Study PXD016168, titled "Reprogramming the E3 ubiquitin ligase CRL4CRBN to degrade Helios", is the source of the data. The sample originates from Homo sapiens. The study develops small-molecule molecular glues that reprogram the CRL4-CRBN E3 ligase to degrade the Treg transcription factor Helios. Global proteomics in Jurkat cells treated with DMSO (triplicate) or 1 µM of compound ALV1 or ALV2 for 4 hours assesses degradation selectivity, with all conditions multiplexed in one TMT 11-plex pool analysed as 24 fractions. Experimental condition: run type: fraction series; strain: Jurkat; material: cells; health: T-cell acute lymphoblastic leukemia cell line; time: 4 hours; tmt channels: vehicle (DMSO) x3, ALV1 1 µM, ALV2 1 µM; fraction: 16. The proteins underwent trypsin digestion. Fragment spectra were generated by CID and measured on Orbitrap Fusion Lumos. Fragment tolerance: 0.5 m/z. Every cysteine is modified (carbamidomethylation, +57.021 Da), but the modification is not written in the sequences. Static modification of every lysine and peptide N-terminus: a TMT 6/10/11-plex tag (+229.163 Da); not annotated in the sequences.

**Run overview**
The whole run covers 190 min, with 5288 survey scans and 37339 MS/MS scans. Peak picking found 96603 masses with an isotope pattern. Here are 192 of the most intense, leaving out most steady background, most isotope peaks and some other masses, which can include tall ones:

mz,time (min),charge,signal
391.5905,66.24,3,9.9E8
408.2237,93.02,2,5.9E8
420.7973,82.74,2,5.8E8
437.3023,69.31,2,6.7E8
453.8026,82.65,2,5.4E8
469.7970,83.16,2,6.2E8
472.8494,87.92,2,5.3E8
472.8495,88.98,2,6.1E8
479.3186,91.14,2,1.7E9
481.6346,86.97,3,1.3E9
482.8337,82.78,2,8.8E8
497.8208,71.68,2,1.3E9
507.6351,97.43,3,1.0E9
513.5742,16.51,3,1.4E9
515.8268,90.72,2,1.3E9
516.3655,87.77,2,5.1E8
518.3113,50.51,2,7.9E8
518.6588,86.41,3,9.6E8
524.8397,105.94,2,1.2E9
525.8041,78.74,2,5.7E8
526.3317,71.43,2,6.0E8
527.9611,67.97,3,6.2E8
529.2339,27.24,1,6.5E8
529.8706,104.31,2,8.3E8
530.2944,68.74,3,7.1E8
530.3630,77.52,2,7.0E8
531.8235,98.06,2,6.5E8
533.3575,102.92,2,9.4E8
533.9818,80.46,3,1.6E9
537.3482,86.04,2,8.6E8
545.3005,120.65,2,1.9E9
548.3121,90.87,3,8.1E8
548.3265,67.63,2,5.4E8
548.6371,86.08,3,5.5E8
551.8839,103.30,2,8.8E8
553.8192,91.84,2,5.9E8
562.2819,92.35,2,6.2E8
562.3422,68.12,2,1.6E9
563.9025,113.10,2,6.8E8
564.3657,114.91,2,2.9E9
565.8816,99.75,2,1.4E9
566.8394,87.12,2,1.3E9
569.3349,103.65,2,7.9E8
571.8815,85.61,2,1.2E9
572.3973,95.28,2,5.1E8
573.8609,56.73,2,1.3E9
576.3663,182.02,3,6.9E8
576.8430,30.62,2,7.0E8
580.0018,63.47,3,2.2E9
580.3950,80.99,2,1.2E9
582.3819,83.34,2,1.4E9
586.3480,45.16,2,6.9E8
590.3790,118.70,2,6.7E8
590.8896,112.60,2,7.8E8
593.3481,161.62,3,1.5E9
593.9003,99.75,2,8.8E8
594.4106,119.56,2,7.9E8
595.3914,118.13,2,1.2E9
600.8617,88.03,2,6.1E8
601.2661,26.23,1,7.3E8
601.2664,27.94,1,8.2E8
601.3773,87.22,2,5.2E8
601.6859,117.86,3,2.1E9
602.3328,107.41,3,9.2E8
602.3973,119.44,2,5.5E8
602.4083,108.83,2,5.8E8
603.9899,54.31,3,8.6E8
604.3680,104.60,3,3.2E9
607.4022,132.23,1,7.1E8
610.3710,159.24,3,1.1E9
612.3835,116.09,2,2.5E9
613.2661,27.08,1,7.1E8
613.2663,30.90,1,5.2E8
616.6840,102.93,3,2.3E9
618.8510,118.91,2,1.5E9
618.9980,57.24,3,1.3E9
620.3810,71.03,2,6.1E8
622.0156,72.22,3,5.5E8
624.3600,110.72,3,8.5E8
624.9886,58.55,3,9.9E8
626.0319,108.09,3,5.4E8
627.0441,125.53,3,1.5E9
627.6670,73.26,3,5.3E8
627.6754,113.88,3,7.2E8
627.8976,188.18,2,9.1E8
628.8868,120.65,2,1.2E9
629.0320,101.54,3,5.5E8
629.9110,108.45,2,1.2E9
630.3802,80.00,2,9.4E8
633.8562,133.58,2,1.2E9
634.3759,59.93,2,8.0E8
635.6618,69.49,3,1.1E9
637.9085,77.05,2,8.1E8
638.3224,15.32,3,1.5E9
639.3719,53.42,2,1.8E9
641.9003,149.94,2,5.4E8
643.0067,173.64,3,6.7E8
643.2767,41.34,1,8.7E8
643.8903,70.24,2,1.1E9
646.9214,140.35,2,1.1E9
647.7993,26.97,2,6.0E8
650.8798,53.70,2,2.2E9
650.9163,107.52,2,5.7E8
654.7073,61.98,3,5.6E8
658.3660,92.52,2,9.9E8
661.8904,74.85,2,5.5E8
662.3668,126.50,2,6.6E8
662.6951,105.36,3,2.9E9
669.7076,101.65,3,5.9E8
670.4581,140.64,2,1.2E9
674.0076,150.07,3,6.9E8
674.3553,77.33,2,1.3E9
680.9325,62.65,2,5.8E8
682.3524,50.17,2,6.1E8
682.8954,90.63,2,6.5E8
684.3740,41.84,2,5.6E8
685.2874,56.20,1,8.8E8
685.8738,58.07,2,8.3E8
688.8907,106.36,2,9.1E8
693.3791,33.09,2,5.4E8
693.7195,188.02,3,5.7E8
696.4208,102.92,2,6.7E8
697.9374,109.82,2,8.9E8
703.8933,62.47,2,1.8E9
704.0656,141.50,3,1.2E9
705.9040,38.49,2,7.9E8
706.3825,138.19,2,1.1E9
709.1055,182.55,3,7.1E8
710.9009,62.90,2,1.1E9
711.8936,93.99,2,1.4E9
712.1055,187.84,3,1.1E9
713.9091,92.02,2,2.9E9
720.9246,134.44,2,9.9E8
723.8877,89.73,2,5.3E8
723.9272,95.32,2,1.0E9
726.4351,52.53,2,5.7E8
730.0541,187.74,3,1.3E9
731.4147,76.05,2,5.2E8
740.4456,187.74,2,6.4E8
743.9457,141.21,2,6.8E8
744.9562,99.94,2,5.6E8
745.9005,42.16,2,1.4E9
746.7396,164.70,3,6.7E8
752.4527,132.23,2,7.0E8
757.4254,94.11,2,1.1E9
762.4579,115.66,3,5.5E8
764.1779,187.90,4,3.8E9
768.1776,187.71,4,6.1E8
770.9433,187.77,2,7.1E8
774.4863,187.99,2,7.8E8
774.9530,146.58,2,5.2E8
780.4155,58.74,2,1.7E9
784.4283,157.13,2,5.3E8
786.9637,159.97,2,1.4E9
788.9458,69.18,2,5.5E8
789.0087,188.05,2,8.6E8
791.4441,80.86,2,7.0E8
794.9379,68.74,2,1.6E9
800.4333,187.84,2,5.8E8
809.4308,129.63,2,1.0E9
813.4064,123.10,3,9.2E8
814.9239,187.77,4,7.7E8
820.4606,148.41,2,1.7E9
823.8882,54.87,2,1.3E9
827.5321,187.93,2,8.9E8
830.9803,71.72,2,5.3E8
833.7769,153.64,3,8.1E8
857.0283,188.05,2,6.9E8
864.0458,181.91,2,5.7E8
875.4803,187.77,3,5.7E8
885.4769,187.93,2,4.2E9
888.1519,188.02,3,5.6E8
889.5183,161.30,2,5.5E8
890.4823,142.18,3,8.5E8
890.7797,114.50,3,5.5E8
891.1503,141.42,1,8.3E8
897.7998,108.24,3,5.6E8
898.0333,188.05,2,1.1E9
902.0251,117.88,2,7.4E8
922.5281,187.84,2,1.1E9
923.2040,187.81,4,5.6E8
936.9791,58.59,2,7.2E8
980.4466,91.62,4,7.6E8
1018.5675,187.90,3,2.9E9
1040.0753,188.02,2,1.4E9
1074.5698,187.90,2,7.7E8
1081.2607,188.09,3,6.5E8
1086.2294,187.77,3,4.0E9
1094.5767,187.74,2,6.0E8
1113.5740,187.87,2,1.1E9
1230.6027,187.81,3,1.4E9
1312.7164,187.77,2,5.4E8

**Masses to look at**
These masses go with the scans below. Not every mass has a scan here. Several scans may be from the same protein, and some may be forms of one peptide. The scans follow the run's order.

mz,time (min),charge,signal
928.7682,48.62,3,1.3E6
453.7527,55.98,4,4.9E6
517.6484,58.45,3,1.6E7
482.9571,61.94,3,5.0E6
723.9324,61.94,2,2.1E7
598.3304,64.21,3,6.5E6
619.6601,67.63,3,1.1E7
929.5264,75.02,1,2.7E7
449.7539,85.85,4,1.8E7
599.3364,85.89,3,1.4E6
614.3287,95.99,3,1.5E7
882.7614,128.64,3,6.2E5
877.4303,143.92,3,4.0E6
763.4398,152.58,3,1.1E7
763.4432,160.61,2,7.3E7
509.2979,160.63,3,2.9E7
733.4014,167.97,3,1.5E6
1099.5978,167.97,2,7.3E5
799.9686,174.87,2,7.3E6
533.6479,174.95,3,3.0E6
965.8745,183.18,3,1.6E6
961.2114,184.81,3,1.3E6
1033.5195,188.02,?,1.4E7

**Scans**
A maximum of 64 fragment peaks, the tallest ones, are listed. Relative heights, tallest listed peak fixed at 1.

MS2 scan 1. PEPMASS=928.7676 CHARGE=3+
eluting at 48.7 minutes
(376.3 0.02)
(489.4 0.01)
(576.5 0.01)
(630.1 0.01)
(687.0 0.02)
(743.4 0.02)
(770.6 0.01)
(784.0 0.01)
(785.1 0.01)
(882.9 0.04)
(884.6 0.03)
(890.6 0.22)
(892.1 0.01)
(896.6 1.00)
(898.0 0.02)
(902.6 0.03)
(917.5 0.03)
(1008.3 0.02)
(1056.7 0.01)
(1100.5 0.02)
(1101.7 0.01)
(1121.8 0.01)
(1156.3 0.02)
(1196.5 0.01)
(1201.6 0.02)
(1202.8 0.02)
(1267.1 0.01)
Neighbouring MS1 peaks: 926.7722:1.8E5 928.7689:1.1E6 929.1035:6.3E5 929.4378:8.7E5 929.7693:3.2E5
Call: AGSSEFDS(ph)EHNLTSNEGHSLK
Match probability: 0.60
Could also be: AGSS(ph)EFDSEHNLTSNEGHSLK - 0.15; AGS(ph)SEFDSEHNLTSNEGHSLK - 0.10
The peaks do not settle the modification site.
From: RAS protein activator like-3 (RASAL3, Q86YV0)
Peak assignments (best match): [(687.0, "b11-H3PO4++"), (882.9, "y14-H3PO4++"), (896.6, "precursor-H3PO4+++"), (1100.5, "y8+"), (1101.7, "y8+ isotope"), (1156.3, "b20-H3PO4++")]

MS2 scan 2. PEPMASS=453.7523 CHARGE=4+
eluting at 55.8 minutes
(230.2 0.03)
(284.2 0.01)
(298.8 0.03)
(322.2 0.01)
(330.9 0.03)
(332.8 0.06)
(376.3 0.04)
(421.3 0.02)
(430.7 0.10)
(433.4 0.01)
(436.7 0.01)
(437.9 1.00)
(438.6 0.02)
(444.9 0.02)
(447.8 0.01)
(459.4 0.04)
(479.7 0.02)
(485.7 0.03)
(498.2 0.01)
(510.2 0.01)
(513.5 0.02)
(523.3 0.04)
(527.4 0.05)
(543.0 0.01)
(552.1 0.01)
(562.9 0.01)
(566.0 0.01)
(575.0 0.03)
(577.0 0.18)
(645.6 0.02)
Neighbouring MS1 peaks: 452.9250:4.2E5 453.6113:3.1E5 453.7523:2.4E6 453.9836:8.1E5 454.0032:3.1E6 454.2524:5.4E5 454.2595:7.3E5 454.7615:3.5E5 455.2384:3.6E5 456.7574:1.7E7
Call: RYDEFLVHM(ox)K
Match probability: 0.99
From: G patch domain-containing protein 1 (GPATCH1, Q9BRR8)
Peak assignments: [(330.9, "y3++"), (332.8, "b3++"), (376.3, "y1+"), (430.7, "b8+++"), (523.3, "y2+"), (527.4, "b6++"), (575.0, "y7++"), (577.0, "b7++"), (645.6, "b8++")]

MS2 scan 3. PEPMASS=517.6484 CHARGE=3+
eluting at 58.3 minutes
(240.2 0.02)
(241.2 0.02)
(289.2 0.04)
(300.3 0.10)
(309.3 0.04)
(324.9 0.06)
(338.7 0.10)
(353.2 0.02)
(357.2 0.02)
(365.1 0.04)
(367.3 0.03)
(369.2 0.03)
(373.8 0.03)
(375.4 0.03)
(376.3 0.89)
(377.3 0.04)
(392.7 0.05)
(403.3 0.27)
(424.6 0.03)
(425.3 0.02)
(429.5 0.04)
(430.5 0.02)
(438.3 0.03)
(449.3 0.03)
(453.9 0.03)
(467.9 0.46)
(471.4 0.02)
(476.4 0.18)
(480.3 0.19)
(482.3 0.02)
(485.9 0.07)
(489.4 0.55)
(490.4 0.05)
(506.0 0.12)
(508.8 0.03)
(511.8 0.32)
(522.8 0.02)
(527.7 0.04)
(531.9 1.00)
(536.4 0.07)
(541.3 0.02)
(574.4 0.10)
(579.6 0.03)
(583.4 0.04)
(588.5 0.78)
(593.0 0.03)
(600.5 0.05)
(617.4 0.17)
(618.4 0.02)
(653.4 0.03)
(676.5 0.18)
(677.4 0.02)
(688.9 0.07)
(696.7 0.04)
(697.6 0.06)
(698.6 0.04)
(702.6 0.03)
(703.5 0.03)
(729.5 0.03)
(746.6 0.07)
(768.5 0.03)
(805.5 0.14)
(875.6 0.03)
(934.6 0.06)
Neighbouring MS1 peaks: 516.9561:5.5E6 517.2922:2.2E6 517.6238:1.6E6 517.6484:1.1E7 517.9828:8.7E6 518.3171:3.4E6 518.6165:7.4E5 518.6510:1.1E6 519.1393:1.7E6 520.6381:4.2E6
Call: HLPVEEQLK
Match probability: 0.99
From: Peregrin (BRPF1, P55201)
Peak assignments: [(338.7, "b4++"), (367.3, "b1+"), (373.8, "y4++"), (376.3, "y1+"), (377.3, "y1+ isotope"), (403.3, "b5++"), (438.3, "y5++"), (467.9, "b6++"), (471.4, "y2-H2O+"), (480.3, "b2+"), (489.4, "y2+"), (490.4, "y2+ isotope"), (511.8, "precursor-H2O+++"), (531.9, "b7++"), (536.4, "y7++"), (588.5, "b8++"), (593.0, "y8++"), (600.5, "y3-NH3+"), (617.4, "y3+"), (618.4, "y3+ isotope"), (676.5, "b4+"), (677.4, "b4+ isotope"), (746.6, "y4+"), (805.5, "b5+"), (875.6, "y5+"), (934.6, "b6+")]

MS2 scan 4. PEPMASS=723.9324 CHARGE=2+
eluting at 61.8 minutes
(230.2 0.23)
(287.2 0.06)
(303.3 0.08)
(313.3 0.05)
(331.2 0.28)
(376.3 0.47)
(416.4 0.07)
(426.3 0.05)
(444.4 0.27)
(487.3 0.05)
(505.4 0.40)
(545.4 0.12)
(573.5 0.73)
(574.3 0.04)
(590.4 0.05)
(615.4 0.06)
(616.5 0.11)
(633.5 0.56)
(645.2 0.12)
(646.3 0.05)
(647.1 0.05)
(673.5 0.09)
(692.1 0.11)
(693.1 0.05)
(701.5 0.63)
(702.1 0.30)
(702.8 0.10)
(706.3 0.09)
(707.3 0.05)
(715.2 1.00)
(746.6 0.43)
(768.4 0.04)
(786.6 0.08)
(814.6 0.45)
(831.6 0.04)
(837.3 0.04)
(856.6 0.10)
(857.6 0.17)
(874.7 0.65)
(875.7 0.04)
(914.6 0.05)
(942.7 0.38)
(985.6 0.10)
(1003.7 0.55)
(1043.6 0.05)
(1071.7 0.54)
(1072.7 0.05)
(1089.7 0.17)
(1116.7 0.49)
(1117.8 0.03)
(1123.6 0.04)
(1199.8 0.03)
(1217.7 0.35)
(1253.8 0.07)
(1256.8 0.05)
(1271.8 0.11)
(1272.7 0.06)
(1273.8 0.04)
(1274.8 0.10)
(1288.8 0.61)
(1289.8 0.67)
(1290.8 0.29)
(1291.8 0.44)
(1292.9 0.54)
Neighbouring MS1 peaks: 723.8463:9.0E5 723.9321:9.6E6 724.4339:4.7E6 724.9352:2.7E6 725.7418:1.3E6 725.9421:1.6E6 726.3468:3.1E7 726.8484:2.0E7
Call: TLEQLQEK
Match probability: 0.99
From: Peregrin (BRPF1, P55201)
Peak assignments: [(303.3, "a1+"), (331.2, "b1+"), (376.3, "y1+"), (416.4, "a2+"), (426.3, "b2-H2O+"), (444.4, "b2+"), (487.3, "y2-H2O+"), (505.4, "y2+"), (545.4, "a3+"), (573.5, "b3+"), (574.3, "b3+ isotope"), (615.4, "y3-H2O+"), (616.5, "y3-NH3+"), (633.5, "y3+"), (673.5, "a4+"), (701.5, "b4+"), (715.2, "precursor-H2O++"), (746.6, "y4+"), (786.6, "a5+"), (814.6, "b5+"), (856.6, "y5-H2O+"), (857.6, "y5-NH3+"), (874.7, "y5+"), (875.7, "y5+ isotope"), (914.6, "a6+"), (942.7, "b6+"), (985.6, "y6-H2O+"), (1003.7, "y6+"), (1043.6, "a7+"), (1071.7, "b7+"), (1072.7, "b7+ isotope"), (1116.7, "y7+"), (1117.8, "y7+ isotope")]

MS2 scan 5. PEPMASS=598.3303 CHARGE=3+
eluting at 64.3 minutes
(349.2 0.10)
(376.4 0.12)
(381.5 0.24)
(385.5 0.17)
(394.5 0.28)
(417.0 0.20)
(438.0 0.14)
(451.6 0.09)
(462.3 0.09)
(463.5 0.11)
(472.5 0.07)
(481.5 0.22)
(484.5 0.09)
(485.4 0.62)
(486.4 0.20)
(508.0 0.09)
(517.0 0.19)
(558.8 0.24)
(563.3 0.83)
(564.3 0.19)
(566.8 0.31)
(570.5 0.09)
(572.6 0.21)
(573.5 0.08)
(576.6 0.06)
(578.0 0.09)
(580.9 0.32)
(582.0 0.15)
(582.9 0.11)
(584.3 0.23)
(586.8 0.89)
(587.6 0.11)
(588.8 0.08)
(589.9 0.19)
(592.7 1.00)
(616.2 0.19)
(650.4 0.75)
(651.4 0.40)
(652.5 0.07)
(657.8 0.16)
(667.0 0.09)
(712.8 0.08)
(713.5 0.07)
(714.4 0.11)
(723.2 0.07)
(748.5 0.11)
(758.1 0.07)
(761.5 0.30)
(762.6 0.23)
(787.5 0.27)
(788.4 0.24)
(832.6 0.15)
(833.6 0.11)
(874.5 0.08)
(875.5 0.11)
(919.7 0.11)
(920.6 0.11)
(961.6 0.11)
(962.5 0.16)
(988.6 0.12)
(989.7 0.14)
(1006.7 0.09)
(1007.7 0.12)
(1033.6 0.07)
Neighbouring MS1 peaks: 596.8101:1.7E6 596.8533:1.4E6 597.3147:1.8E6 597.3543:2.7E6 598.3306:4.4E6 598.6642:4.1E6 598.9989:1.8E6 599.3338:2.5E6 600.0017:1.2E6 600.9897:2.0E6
Call: AALLYASSHSTLSSR
Match probability: 0.99
From: G patch domain-containing protein 1 (GPATCH1, Q9BRR8)
Peak assignments: [(349.2, "y3+"), (394.5, "y7++"), (438.0, "y8++"), (462.3, "y4+"), (472.5, "y9-H2O++"), (481.5, "y9++"), (485.4, "b3+"), (486.4, "b3+ isotope"), (517.0, "y10++"), (563.3, "y5+"), (564.3, "y5+ isotope"), (572.6, "b9++"), (592.7, "precursor-H2O+++"), (650.4, "y6+"), (651.4, "y6+ isotope"), (723.2, "b12++"), (761.5, "b5+"), (787.5, "y7+"), (832.6, "b6+"), (874.5, "y8+"), (919.7, "b7+"), (961.6, "y9+"), (988.6, "b8-H2O+"), (1006.7, "b8+")]

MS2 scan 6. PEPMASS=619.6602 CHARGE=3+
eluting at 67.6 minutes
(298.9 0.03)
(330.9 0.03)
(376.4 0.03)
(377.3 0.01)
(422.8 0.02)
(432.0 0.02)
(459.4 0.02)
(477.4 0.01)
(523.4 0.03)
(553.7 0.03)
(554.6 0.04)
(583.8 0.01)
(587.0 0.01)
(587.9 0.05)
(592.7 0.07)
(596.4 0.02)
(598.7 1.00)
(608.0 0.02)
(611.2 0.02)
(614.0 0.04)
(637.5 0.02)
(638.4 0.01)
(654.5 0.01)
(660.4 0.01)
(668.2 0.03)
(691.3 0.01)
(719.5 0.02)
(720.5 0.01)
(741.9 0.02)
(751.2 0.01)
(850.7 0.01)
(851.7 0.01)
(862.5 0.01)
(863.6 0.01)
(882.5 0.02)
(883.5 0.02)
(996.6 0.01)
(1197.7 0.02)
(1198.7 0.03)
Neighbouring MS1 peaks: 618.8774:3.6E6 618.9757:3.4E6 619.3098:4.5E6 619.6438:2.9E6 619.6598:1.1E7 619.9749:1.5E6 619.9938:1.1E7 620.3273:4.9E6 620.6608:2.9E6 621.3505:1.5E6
Call: MLSSAYISDHM(ox)K
Match probability: 0.90
From: Myc-associated zinc finger protein (MAZ, P56270)
Peak assignments: [(330.9, "y3++"), (376.4, "y1+"), (377.3, "y1+ isotope"), (523.4, "y2+"), (614.0, "precursor-H2O+++"), (668.2, "b10++"), (719.5, "b5+"), (720.5, "b5+ isotope"), (882.5, "b6+"), (1197.7, "b9+")]

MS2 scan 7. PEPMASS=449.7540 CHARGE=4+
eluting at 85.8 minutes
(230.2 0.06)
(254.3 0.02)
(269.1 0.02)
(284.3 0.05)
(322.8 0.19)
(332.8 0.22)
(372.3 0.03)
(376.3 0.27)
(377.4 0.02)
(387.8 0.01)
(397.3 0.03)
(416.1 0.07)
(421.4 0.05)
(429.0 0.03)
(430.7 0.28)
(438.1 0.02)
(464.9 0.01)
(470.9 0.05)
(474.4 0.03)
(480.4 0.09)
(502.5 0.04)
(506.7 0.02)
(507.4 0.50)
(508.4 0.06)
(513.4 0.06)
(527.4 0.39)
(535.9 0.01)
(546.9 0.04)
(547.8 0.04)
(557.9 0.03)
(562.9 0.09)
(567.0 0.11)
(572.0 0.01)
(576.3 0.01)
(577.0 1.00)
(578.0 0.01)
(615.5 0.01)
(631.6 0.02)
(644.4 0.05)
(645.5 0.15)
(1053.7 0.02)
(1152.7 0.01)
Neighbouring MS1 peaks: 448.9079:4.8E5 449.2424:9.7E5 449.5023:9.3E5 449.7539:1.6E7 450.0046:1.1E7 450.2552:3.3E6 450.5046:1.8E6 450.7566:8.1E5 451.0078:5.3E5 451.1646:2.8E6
Compared with scan 2, the neutral mass is about 15.99 Da lighter. The peaks in common include that scan's b3++, b6++, b7++, b8++, b8+++ and y1+. Moved by the same mass, divided by the ion's charge: scan 2's y2+ to 507.4, y3++ to 322.8, y7++ to 567.0.
Call: RYDEFLVHMK
Match probability: 0.99
From: G patch domain-containing protein 1 (GPATCH1, Q9BRR8)
Peak assignments: [(322.8, "y3++"), (332.8, "b3++"), (376.3, "y1+"), (377.4, "y1+ isotope"), (397.3, "b4++"), (429.0, "y5++"), (430.7, "b8+++"), (470.9, "b5++"), (474.4, "b9+++"), (502.5, "y6++"), (507.4, "y2+"), (508.4, "y2+ isotope"), (527.4, "b6++"), (557.9, "y7-H2O++"), (567.0, "y7++"), (577.0, "b7++"), (644.4, "y3+"), (645.5, "b8++"), (1053.7, "b6+"), (1152.7, "b7+")]

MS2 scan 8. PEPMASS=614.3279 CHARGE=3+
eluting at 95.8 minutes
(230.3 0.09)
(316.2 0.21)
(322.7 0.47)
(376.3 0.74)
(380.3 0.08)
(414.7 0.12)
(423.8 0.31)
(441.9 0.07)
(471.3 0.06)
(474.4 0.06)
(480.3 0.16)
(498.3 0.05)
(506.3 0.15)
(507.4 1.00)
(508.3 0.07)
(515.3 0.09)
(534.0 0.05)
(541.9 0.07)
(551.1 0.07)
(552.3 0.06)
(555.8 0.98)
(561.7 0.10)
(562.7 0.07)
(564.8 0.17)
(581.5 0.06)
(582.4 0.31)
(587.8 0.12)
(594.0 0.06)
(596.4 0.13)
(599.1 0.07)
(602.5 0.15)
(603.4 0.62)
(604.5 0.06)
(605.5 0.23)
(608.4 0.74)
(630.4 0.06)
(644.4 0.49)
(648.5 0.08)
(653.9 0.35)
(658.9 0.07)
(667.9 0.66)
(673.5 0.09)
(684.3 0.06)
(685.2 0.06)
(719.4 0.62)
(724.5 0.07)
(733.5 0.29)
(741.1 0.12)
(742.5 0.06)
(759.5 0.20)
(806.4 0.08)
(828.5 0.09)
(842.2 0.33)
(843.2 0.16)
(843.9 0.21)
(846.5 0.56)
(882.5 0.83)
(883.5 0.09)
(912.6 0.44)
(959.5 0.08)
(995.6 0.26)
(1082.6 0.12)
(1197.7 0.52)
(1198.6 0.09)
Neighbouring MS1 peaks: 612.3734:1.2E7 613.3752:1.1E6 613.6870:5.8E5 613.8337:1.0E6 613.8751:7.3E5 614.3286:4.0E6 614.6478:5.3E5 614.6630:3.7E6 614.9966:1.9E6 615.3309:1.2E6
Compared with scan 6, the neutral mass is about 16.00 Da lighter. Shared peaks include scan 6's b5+, b6+, b9+, b10++ and y1+. Moved by the same mass, divided by the ion's charge: scan 6's y2+ to 507.4, y3++ to 322.7.
Call: MLSSAYISDHMK
Match probability: 0.99
From: Myc-associated zinc finger protein (MAZ, P56270)
Peak assignments: [(322.7, "y3++"), (376.3, "y1+"), (380.3, "y4++"), (423.8, "y5++"), (441.9, "b6++"), (471.3, "y6-H2O++"), (474.4, "b2+"), (480.3, "y6++"), (498.3, "b7++"), (507.4, "y2+"), (508.3, "y2+ isotope"), (541.9, "b8++"), (561.7, "y7++"), (608.4, "precursor-H2O+++"), (630.4, "b4-H2O+"), (644.4, "y3+"), (648.5, "b4+"), (658.9, "b10-H2O++"), (667.9, "b10++"), (684.3, "y10++"), (719.4, "b5+"), (724.5, "b11-H2O++"), (733.5, "b11++"), (741.1, "y11++"), (742.5, "y4-NH3+"), (759.5, "y4+"), (828.5, "y5-H2O+"), (846.5, "y5+"), (882.5, "b6+"), (883.5, "b6+ isotope"), (959.5, "y6+"), (995.6, "b7+"), (1082.6, "b8+"), (1197.7, "b9+"), (1198.6, "b9+ isotope")]

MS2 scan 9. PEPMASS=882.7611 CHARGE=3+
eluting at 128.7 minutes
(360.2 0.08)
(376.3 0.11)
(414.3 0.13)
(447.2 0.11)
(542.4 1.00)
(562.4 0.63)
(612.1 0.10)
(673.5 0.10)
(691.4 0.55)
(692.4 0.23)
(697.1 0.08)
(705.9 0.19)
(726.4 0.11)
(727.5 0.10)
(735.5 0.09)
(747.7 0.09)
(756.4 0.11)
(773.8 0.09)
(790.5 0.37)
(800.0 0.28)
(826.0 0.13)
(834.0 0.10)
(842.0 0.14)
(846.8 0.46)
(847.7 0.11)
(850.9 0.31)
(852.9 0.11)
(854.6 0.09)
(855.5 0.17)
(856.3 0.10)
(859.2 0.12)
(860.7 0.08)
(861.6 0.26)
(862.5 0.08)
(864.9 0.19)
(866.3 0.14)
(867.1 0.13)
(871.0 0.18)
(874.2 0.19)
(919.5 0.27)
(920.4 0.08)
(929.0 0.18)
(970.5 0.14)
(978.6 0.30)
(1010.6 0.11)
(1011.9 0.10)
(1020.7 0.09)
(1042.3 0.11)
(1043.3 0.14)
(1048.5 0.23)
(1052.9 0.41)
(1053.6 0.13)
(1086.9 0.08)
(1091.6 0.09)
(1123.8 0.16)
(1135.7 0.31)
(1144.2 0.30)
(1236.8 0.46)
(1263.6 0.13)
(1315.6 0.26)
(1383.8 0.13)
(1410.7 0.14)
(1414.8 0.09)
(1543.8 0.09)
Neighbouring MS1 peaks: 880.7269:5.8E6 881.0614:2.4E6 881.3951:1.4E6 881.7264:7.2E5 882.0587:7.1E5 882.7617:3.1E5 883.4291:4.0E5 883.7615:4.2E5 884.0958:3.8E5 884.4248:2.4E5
Call: ALQPPCNLLM(ox)QSEEVEDSGGAR
Match probability: 0.99
From: Long-chain-fatty-acid--CoA ligase 6 (ACSL6, Q9UKU0)
Peak assignments: [(360.2, "y4+"), (414.3, "b2+"), (447.2, "y5+"), (542.4, "b3+"), (562.4, "y6+"), (691.4, "y7+"), (692.4, "y7+ isotope"), (705.9, "y13++"), (747.7, "b11-H2O++"), (756.4, "b11++"), (790.5, "y8+"), (800.0, "b12++"), (864.9, "b13++"), (919.5, "y9+"), (920.4, "y9+ isotope"), (929.0, "b14++"), (978.6, "b15++"), (1010.6, "b7+"), (1043.3, "b16++"), (1048.5, "y10+"), (1052.9, "y19++"), (1091.6, "b17-H2O++"), (1123.8, "b8+"), (1135.7, "y11+"), (1144.2, "b18++"), (1236.8, "b9+ or b21++"), (1263.6, "y12+"), (1383.8, "b10+"), (1410.7, "y13+")]

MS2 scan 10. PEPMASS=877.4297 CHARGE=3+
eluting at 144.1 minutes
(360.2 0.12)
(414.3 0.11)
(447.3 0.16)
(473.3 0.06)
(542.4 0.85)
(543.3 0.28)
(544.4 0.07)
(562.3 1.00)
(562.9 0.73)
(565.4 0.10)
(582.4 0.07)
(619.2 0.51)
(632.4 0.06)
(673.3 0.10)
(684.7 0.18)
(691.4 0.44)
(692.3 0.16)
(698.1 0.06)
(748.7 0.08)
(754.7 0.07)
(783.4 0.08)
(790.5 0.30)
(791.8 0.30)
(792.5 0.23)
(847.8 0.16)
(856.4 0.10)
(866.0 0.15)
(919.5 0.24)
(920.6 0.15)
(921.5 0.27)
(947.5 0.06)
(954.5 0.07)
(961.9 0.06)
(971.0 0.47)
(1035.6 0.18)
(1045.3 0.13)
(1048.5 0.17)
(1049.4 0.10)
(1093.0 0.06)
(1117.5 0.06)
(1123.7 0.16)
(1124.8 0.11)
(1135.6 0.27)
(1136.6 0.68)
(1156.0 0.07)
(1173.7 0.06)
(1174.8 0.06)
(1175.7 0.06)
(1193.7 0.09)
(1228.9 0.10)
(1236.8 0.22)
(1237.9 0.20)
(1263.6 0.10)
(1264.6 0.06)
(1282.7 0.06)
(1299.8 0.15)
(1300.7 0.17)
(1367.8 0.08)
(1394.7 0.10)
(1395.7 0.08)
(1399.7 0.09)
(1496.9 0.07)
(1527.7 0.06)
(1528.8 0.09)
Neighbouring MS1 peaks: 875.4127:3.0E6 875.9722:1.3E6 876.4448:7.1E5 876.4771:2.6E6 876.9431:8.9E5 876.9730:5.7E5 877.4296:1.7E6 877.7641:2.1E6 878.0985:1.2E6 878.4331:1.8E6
Compared with scan 9, this peptide measures about 15.99 Da lighter. Shared peaks include that scan's y5+, y6+, y7+, y8+, y9+, y10+, y11+ and y12+. Shifted by that mass, divided by the ion's charge: that scan's b10+ to 1367.8, b11++ to 748.7, b12++ to 791.8, b13++ to 856.4, b15++ to 971.0.
Call: ALQPPCNLLMQSEEVEDSGGAR
Match probability: 0.99
From: Long-chain-fatty-acid--CoA ligase 6 (ACSL6, Q9UKU0)
Peak assignments: [(360.2, "y4+"), (414.3, "b2+"), (447.3, "y5+"), (542.4, "b3+"), (543.3, "b3+ isotope"), (562.3, "y6+"), (632.4, "y12++"), (673.3, "y7-H2O+"), (691.4, "y7+"), (692.3, "y7+ isotope"), (698.1, "y13++"), (748.7, "b11++"), (754.7, "y14++"), (790.5, "y8+"), (791.8, "b12++"), (847.8, "b13-H2O++"), (856.4, "b13++"), (919.5, "y9+"), (920.6, "y9+ isotope"), (971.0, "b15++"), (1045.3, "y19++"), (1048.5, "y10+"), (1049.4, "y10+ isotope"), (1117.5, "y11-H2O+"), (1123.7, "b8+"), (1124.8, "b8+ isotope"), (1135.6, "y11+"), (1228.9, "b21++"), (1236.8, "b9+"), (1237.9, "b9+ isotope"), (1263.6, "y12+"), (1264.6, "y12+ isotope"), (1367.8, "b10+"), (1394.7, "y13+"), (1395.7, "y13+ isotope")]

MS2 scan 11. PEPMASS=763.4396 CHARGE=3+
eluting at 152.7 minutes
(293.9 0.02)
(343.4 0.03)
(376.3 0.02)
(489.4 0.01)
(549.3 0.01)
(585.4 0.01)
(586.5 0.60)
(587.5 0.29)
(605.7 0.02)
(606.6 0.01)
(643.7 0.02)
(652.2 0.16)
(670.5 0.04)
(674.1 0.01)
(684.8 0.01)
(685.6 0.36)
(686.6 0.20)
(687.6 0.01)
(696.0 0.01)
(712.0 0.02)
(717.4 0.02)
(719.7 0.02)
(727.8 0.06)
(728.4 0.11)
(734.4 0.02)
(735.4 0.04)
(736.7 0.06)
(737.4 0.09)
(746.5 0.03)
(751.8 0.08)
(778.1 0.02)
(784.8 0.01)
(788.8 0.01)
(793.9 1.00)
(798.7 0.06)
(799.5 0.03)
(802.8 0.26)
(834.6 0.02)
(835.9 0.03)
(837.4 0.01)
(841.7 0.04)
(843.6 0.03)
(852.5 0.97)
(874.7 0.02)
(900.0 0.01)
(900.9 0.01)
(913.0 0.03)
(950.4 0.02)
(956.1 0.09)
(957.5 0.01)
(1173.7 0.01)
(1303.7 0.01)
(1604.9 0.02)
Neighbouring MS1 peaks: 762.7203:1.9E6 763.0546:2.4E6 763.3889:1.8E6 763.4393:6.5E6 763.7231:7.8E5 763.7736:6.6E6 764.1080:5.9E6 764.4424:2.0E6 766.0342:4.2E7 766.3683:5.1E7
Call: LQFQQNNAESTIVPIK
Match probability: 0.99
From: Low-density lipoprotein receptor class A domain-containing protein 4 (LDLRAD4, O15165)
Peak assignments: [(376.3, "y1+"), (489.4, "y2+"), (586.5, "y3+"), (652.2, "b9++"), (685.6, "y4+"), (686.6, "y4+ isotope"), (728.4, "b4-H2O+"), (746.5, "b4+"), (793.9, "b12-H2O++"), (798.7, "y5+"), (802.8, "b12++"), (835.9, "y13++"), (874.7, "b5+"), (1173.7, "b8+")]

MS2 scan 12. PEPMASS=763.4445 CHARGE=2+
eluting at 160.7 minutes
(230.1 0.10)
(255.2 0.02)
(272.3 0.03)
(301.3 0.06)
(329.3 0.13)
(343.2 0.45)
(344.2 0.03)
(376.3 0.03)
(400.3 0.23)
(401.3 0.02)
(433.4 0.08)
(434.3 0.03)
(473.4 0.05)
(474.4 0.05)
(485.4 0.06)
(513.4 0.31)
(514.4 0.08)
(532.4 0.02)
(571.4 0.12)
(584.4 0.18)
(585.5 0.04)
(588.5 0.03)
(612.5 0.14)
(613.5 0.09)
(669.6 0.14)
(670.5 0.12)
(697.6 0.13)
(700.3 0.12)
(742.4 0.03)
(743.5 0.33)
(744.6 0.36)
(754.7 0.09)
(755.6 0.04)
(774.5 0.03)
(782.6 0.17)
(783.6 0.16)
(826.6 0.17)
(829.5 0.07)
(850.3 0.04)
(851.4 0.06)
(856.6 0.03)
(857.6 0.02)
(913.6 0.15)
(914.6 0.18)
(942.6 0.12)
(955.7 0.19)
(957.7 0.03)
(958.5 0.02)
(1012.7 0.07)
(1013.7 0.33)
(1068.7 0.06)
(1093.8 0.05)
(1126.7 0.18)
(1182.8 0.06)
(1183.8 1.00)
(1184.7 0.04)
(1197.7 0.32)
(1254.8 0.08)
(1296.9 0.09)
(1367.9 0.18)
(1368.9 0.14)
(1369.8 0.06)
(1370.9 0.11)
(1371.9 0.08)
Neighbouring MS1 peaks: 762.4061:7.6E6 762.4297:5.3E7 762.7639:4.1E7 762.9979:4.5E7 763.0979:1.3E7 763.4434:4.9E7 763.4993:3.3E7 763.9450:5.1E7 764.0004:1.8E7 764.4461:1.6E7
Call: VALALEELDAPR
Match probability: 0.99
From: RAS protein activator like-3 (RASAL3, Q86YV0)
Peak assignments: [(255.2, "y2-NH3+"), (272.3, "y2+"), (301.3, "a1+"), (329.3, "b1+"), (343.2, "y3+"), (400.3, "b2+"), (401.3, "b2+ isotope"), (485.4, "a3+"), (513.4, "b3+"), (514.4, "b3+ isotope"), (571.4, "y5+"), (584.4, "b4+"), (585.5, "b4+ isotope"), (669.6, "a5+"), (697.6, "b5+"), (700.3, "y6+"), (754.7, "precursor-H2O++"), (826.6, "b6+"), (829.5, "y7+"), (942.6, "y8+"), (955.7, "b7+"), (1013.7, "y9+"), (1068.7, "b8+"), (1126.7, "y10+"), (1183.8, "b9+"), (1184.7, "b9+ isotope"), (1197.7, "y11+"), (1254.8, "b10+")]

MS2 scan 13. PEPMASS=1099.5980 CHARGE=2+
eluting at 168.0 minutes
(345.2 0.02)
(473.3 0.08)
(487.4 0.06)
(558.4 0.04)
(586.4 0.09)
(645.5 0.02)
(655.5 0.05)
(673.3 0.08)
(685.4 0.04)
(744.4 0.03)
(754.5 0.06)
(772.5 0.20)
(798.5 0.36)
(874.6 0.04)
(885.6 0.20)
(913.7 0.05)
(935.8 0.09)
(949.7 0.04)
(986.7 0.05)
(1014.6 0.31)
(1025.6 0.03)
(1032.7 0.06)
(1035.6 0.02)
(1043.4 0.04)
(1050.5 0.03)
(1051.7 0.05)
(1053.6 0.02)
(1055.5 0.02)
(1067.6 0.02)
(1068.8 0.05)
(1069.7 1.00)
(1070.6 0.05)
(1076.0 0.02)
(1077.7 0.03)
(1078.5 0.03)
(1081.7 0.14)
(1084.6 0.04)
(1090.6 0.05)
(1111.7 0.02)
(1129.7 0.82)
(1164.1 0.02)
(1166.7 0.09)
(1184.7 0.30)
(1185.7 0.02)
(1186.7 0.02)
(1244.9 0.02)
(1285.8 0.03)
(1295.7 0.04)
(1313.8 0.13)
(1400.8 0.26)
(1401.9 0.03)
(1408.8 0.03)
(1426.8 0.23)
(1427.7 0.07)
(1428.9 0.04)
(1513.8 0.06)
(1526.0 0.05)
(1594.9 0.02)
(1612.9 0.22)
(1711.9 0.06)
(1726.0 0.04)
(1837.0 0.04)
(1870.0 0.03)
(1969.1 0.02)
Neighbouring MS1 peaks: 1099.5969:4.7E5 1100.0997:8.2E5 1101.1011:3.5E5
Call: DQLSVLEN(deam)GVDIVVGTPGR
Match probability: 0.98
From: ATP-dependent RNA helicase DDX1 (DDX1, Q92499)
Peak assignments: [(345.2, "b1+"), (473.3, "b2+"), (487.4, "y5+"), (558.4, "a3+"), (586.4, "y6+ or b3+"), (645.5, "a4+"), (655.5, "b4-H2O+"), (673.3, "b4+"), (685.4, "y7+"), (744.4, "a5+"), (754.5, "b5-H2O+"), (772.5, "b5+"), (798.5, "y8+"), (885.6, "b6+"), (913.7, "y9+"), (986.7, "a7+"), (1014.6, "b7+"), (1051.7, "y11-H2O+"), (1069.7, "y11+"), (1070.6, "y11+ isotope"), (1090.6, "precursor-H2O++"), (1111.7, "b8-H2O+"), (1129.7, "b8+"), (1166.7, "y12-H2O+"), (1184.7, "y12+"), (1185.7, "y12+ isotope"), (1186.7, "b9+"), (1285.8, "b10+"), (1295.7, "y13-H2O+"), (1313.8, "y13+"), (1400.8, "b11+"), (1401.9, "b11+ isotope"), (1408.8, "y14-H2O+"), (1426.8, "y14+"), (1427.7, "y14+ isotope"), (1513.8, "b12+"), (1526.0, "y15+"), (1612.9, "y16+ or b13+"), (1711.9, "b14+"), (1726.0, "y17+"), (1837.0, "y18-NH3+"), (1870.0, "b16+")]

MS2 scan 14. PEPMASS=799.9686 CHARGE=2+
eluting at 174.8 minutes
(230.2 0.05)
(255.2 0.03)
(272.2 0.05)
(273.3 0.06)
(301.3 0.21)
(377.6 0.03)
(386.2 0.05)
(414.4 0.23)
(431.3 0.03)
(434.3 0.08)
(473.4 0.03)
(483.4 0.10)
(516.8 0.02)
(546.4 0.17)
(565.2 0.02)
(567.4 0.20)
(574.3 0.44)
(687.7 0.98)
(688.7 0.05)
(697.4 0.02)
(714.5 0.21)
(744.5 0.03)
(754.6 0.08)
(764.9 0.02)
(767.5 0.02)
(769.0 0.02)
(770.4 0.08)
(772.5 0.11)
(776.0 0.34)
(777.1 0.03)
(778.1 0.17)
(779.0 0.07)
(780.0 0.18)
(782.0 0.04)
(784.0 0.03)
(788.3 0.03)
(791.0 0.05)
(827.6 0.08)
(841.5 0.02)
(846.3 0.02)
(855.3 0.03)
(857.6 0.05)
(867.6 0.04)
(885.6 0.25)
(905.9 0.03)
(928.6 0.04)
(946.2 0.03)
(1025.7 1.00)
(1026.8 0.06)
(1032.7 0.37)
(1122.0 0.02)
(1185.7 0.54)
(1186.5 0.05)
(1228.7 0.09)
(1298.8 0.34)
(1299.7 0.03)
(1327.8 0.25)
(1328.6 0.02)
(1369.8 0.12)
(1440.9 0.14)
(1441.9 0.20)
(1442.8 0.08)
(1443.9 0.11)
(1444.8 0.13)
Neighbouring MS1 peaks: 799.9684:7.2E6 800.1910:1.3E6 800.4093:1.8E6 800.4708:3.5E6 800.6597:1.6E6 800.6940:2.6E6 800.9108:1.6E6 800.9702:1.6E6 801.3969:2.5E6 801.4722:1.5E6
Call: ALCPTIFPVVPR
Match probability: 0.99
From: Long-chain-fatty-acid--CoA ligase 6 (ACSL6, Q9UKU0)
Peak assignments: [(255.2, "y2-NH3+"), (272.2, "y2+"), (273.3, "a1+"), (301.3, "b1+"), (414.4, "b2+"), (546.4, "a3+"), (567.4, "y5+"), (574.3, "b3+"), (697.4, "y6-NH3+"), (714.5, "y6+"), (744.5, "a5+"), (754.6, "b5-H2O+"), (772.5, "b5+"), (791.0, "precursor-H2O++"), (827.6, "y7+"), (857.6, "a6+"), (867.6, "b6-H2O+"), (885.6, "b6+"), (928.6, "y8+"), (1025.7, "y9+"), (1026.8, "y9+ isotope"), (1032.7, "b7+"), (1185.7, "y10+"), (1186.5, "y10+ isotope"), (1228.7, "b9+"), (1298.8, "y11+"), (1299.7, "y11+ isotope"), (1327.8, "b10+")]

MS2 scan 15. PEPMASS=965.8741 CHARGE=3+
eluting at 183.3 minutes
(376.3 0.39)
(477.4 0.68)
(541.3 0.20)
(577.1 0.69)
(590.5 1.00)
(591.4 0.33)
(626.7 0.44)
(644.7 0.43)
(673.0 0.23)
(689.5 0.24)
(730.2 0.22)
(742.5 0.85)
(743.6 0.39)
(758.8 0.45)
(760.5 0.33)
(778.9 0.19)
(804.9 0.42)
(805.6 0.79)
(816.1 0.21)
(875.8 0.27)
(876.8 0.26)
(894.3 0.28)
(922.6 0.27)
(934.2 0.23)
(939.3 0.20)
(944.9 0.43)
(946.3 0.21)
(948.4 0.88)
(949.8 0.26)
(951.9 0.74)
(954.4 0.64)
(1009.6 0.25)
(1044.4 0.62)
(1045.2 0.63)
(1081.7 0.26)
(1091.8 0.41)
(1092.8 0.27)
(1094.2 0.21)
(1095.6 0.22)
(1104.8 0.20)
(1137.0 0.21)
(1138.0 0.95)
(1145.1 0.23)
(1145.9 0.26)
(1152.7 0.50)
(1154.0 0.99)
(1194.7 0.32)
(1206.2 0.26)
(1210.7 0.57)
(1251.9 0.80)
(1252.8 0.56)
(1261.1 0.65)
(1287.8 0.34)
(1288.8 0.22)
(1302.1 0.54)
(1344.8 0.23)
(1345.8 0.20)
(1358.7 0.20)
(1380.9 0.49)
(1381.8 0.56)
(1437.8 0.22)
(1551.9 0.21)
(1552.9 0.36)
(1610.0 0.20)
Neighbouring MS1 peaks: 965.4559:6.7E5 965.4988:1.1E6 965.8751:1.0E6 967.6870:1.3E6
Call: IITGGAPELAVEGNGPVESN(deam)AVLTK
Match probability: 0.98
From: Cleavage stimulation factor subunit 3 (CSTF3, Q12996)
Peak assignments: [(376.3, "y1+"), (477.4, "y2+"), (590.5, "y3+"), (591.4, "y3+ isotope"), (673.0, "y11++"), (689.5, "y4+"), (730.2, "y12++"), (742.5, "b6+"), (743.6, "b6+ isotope"), (758.8, "y13++"), (760.5, "y5+"), (804.9, "b15++"), (875.8, "y6+"), (894.3, "b17-H2O++"), (1081.7, "b9+"), (1091.8, "y8+"), (1092.8, "y8+ isotope"), (1152.7, "b10+"), (1154.0, "b22++"), (1251.9, "b11+ or b24-H2O++"), (1261.1, "b24++"), (1287.8, "y10+"), (1288.8, "y10+ isotope"), (1344.8, "y11+"), (1345.8, "y11+ isotope"), (1380.9, "b12+"), (1437.8, "b13+"), (1551.9, "b14+")]

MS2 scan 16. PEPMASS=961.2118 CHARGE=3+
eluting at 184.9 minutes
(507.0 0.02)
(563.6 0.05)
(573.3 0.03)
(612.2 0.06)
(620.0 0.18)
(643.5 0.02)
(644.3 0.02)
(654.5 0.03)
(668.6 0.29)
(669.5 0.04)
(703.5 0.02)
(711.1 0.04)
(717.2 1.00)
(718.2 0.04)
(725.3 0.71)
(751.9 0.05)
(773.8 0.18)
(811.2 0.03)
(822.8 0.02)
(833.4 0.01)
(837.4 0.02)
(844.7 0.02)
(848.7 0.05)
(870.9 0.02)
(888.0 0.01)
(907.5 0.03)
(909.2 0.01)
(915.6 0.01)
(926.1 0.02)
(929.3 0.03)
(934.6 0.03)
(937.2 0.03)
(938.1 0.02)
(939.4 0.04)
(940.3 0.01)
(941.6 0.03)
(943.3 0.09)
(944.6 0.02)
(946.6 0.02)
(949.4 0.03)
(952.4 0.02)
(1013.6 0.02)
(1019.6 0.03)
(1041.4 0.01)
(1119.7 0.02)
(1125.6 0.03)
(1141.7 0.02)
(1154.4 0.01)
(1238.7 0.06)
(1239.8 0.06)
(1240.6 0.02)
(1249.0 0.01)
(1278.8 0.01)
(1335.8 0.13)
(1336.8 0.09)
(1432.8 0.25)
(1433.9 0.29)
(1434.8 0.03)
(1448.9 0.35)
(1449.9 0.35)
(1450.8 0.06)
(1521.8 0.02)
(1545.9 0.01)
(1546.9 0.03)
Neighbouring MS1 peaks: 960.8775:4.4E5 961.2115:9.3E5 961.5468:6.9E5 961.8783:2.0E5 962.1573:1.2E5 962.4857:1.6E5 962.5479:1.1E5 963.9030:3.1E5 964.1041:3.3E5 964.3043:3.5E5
Call: RNPNATELPLLPPPPSLPTIGAETR with an M+1 precursor
Match probability: 0.35
Could also be: RNPN(deam)ATELPLLPPPPSLPTIGAETR - 0.25; RN(deam)PNATELPLLPPPPSLPTIGAETR - 0.25
The extra dalton could be deamidation or an isotope peak.
From: Histone-lysine N-methyltransferase SETD5 (SETD5, Q9C0A6)
Peak assignments (best match): [(507.0, "b7++"), (563.6, "b8++"), (620.0, "y12++"), (668.6, "y13++ or b10++"), (717.2, "y14++"), (725.3, "b11++"), (773.8, "y15++ or b12++"), (926.1, "y18-H2O++"), (1125.6, "b8+"), (1141.7, "y11+"), (1335.8, "y13+ or b10+"), (1432.8, "y14+"), (1448.9, "b11+"), (1449.9, "b11+ isotope")]

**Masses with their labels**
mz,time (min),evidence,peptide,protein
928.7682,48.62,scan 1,AGSSEFDS(ph)EHNLTSNEGHSLK (site uncertain),RASAL3
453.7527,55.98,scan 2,RYDEFLVHM(ox)K,GPATCH1
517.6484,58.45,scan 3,HLPVEEQLK,BRPF1
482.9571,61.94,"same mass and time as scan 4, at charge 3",TLEQLQEK,BRPF1
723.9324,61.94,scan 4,TLEQLQEK,BRPF1
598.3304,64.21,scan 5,AALLYASSHSTLSSR,GPATCH1
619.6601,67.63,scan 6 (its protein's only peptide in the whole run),MLSSAYISDHM(ox)K,MAZ (rests on one peptide)
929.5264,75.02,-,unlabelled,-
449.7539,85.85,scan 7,RYDEFLVHMK,GPATCH1
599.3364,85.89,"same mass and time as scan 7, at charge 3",RYDEFLVHMK,GPATCH1
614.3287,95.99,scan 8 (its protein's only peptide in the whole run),MLSSAYISDHMK,MAZ (rests on one peptide)
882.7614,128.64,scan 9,ALQPPCNLLM(ox)QSEEVEDSGGAR,ACSL6
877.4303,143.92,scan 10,ALQPPCNLLMQSEEVEDSGGAR,ACSL6
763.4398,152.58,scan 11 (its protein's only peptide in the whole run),LQFQQNNAESTIVPIK,LDLRAD4 (rests on one peptide)
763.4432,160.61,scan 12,VALALEELDAPR,RASAL3
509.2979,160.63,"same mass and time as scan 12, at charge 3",VALALEELDAPR,RASAL3
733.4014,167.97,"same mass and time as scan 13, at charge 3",DQLSVLEN(deam)GVDIVVGTPGR,DDX1
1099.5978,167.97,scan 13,DQLSVLEN(deam)GVDIVVGTPGR,DDX1
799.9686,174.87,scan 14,ALCPTIFPVVPR,ACSL6
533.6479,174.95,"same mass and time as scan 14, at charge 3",ALCPTIFPVVPR,ACSL6
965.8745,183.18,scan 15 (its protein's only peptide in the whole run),IITGGAPELAVEGNGPVESN(deam)AVLTK,CSTF3 (rests on one peptide)
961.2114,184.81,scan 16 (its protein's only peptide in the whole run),RNPNATELPLLPPPPSLPTIGAETR with an M+1 precursor (uncertain),SETD5 (rests on one peptide)
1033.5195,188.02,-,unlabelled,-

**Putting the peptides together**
- Scans 1 and 12: 2 peptides of RAS protein activator like-3 (RASAL3, Q86YV0). These scans cover residues 383-394 and 942-962 of its 1011 residues.
- Scans 2, 5 and 7: 2 peptides of G patch domain-containing protein 1 (GPATCH1, Q9BRR8). These scans cover residues 515-524 and 554-568 of its 931 residues.
- Scans 3 and 4: 2 peptides of Peregrin (BRPF1, P55201). These scans cover residues 640-647 and 779-787 of its 1214 residues.
- Scans 9, 10 and 14: 2 peptides of Long-chain-fatty-acid--CoA ligase 6 (ACSL6, Q9UKU0). These scans cover residues 50-71 and 357-368 of its 697 residues.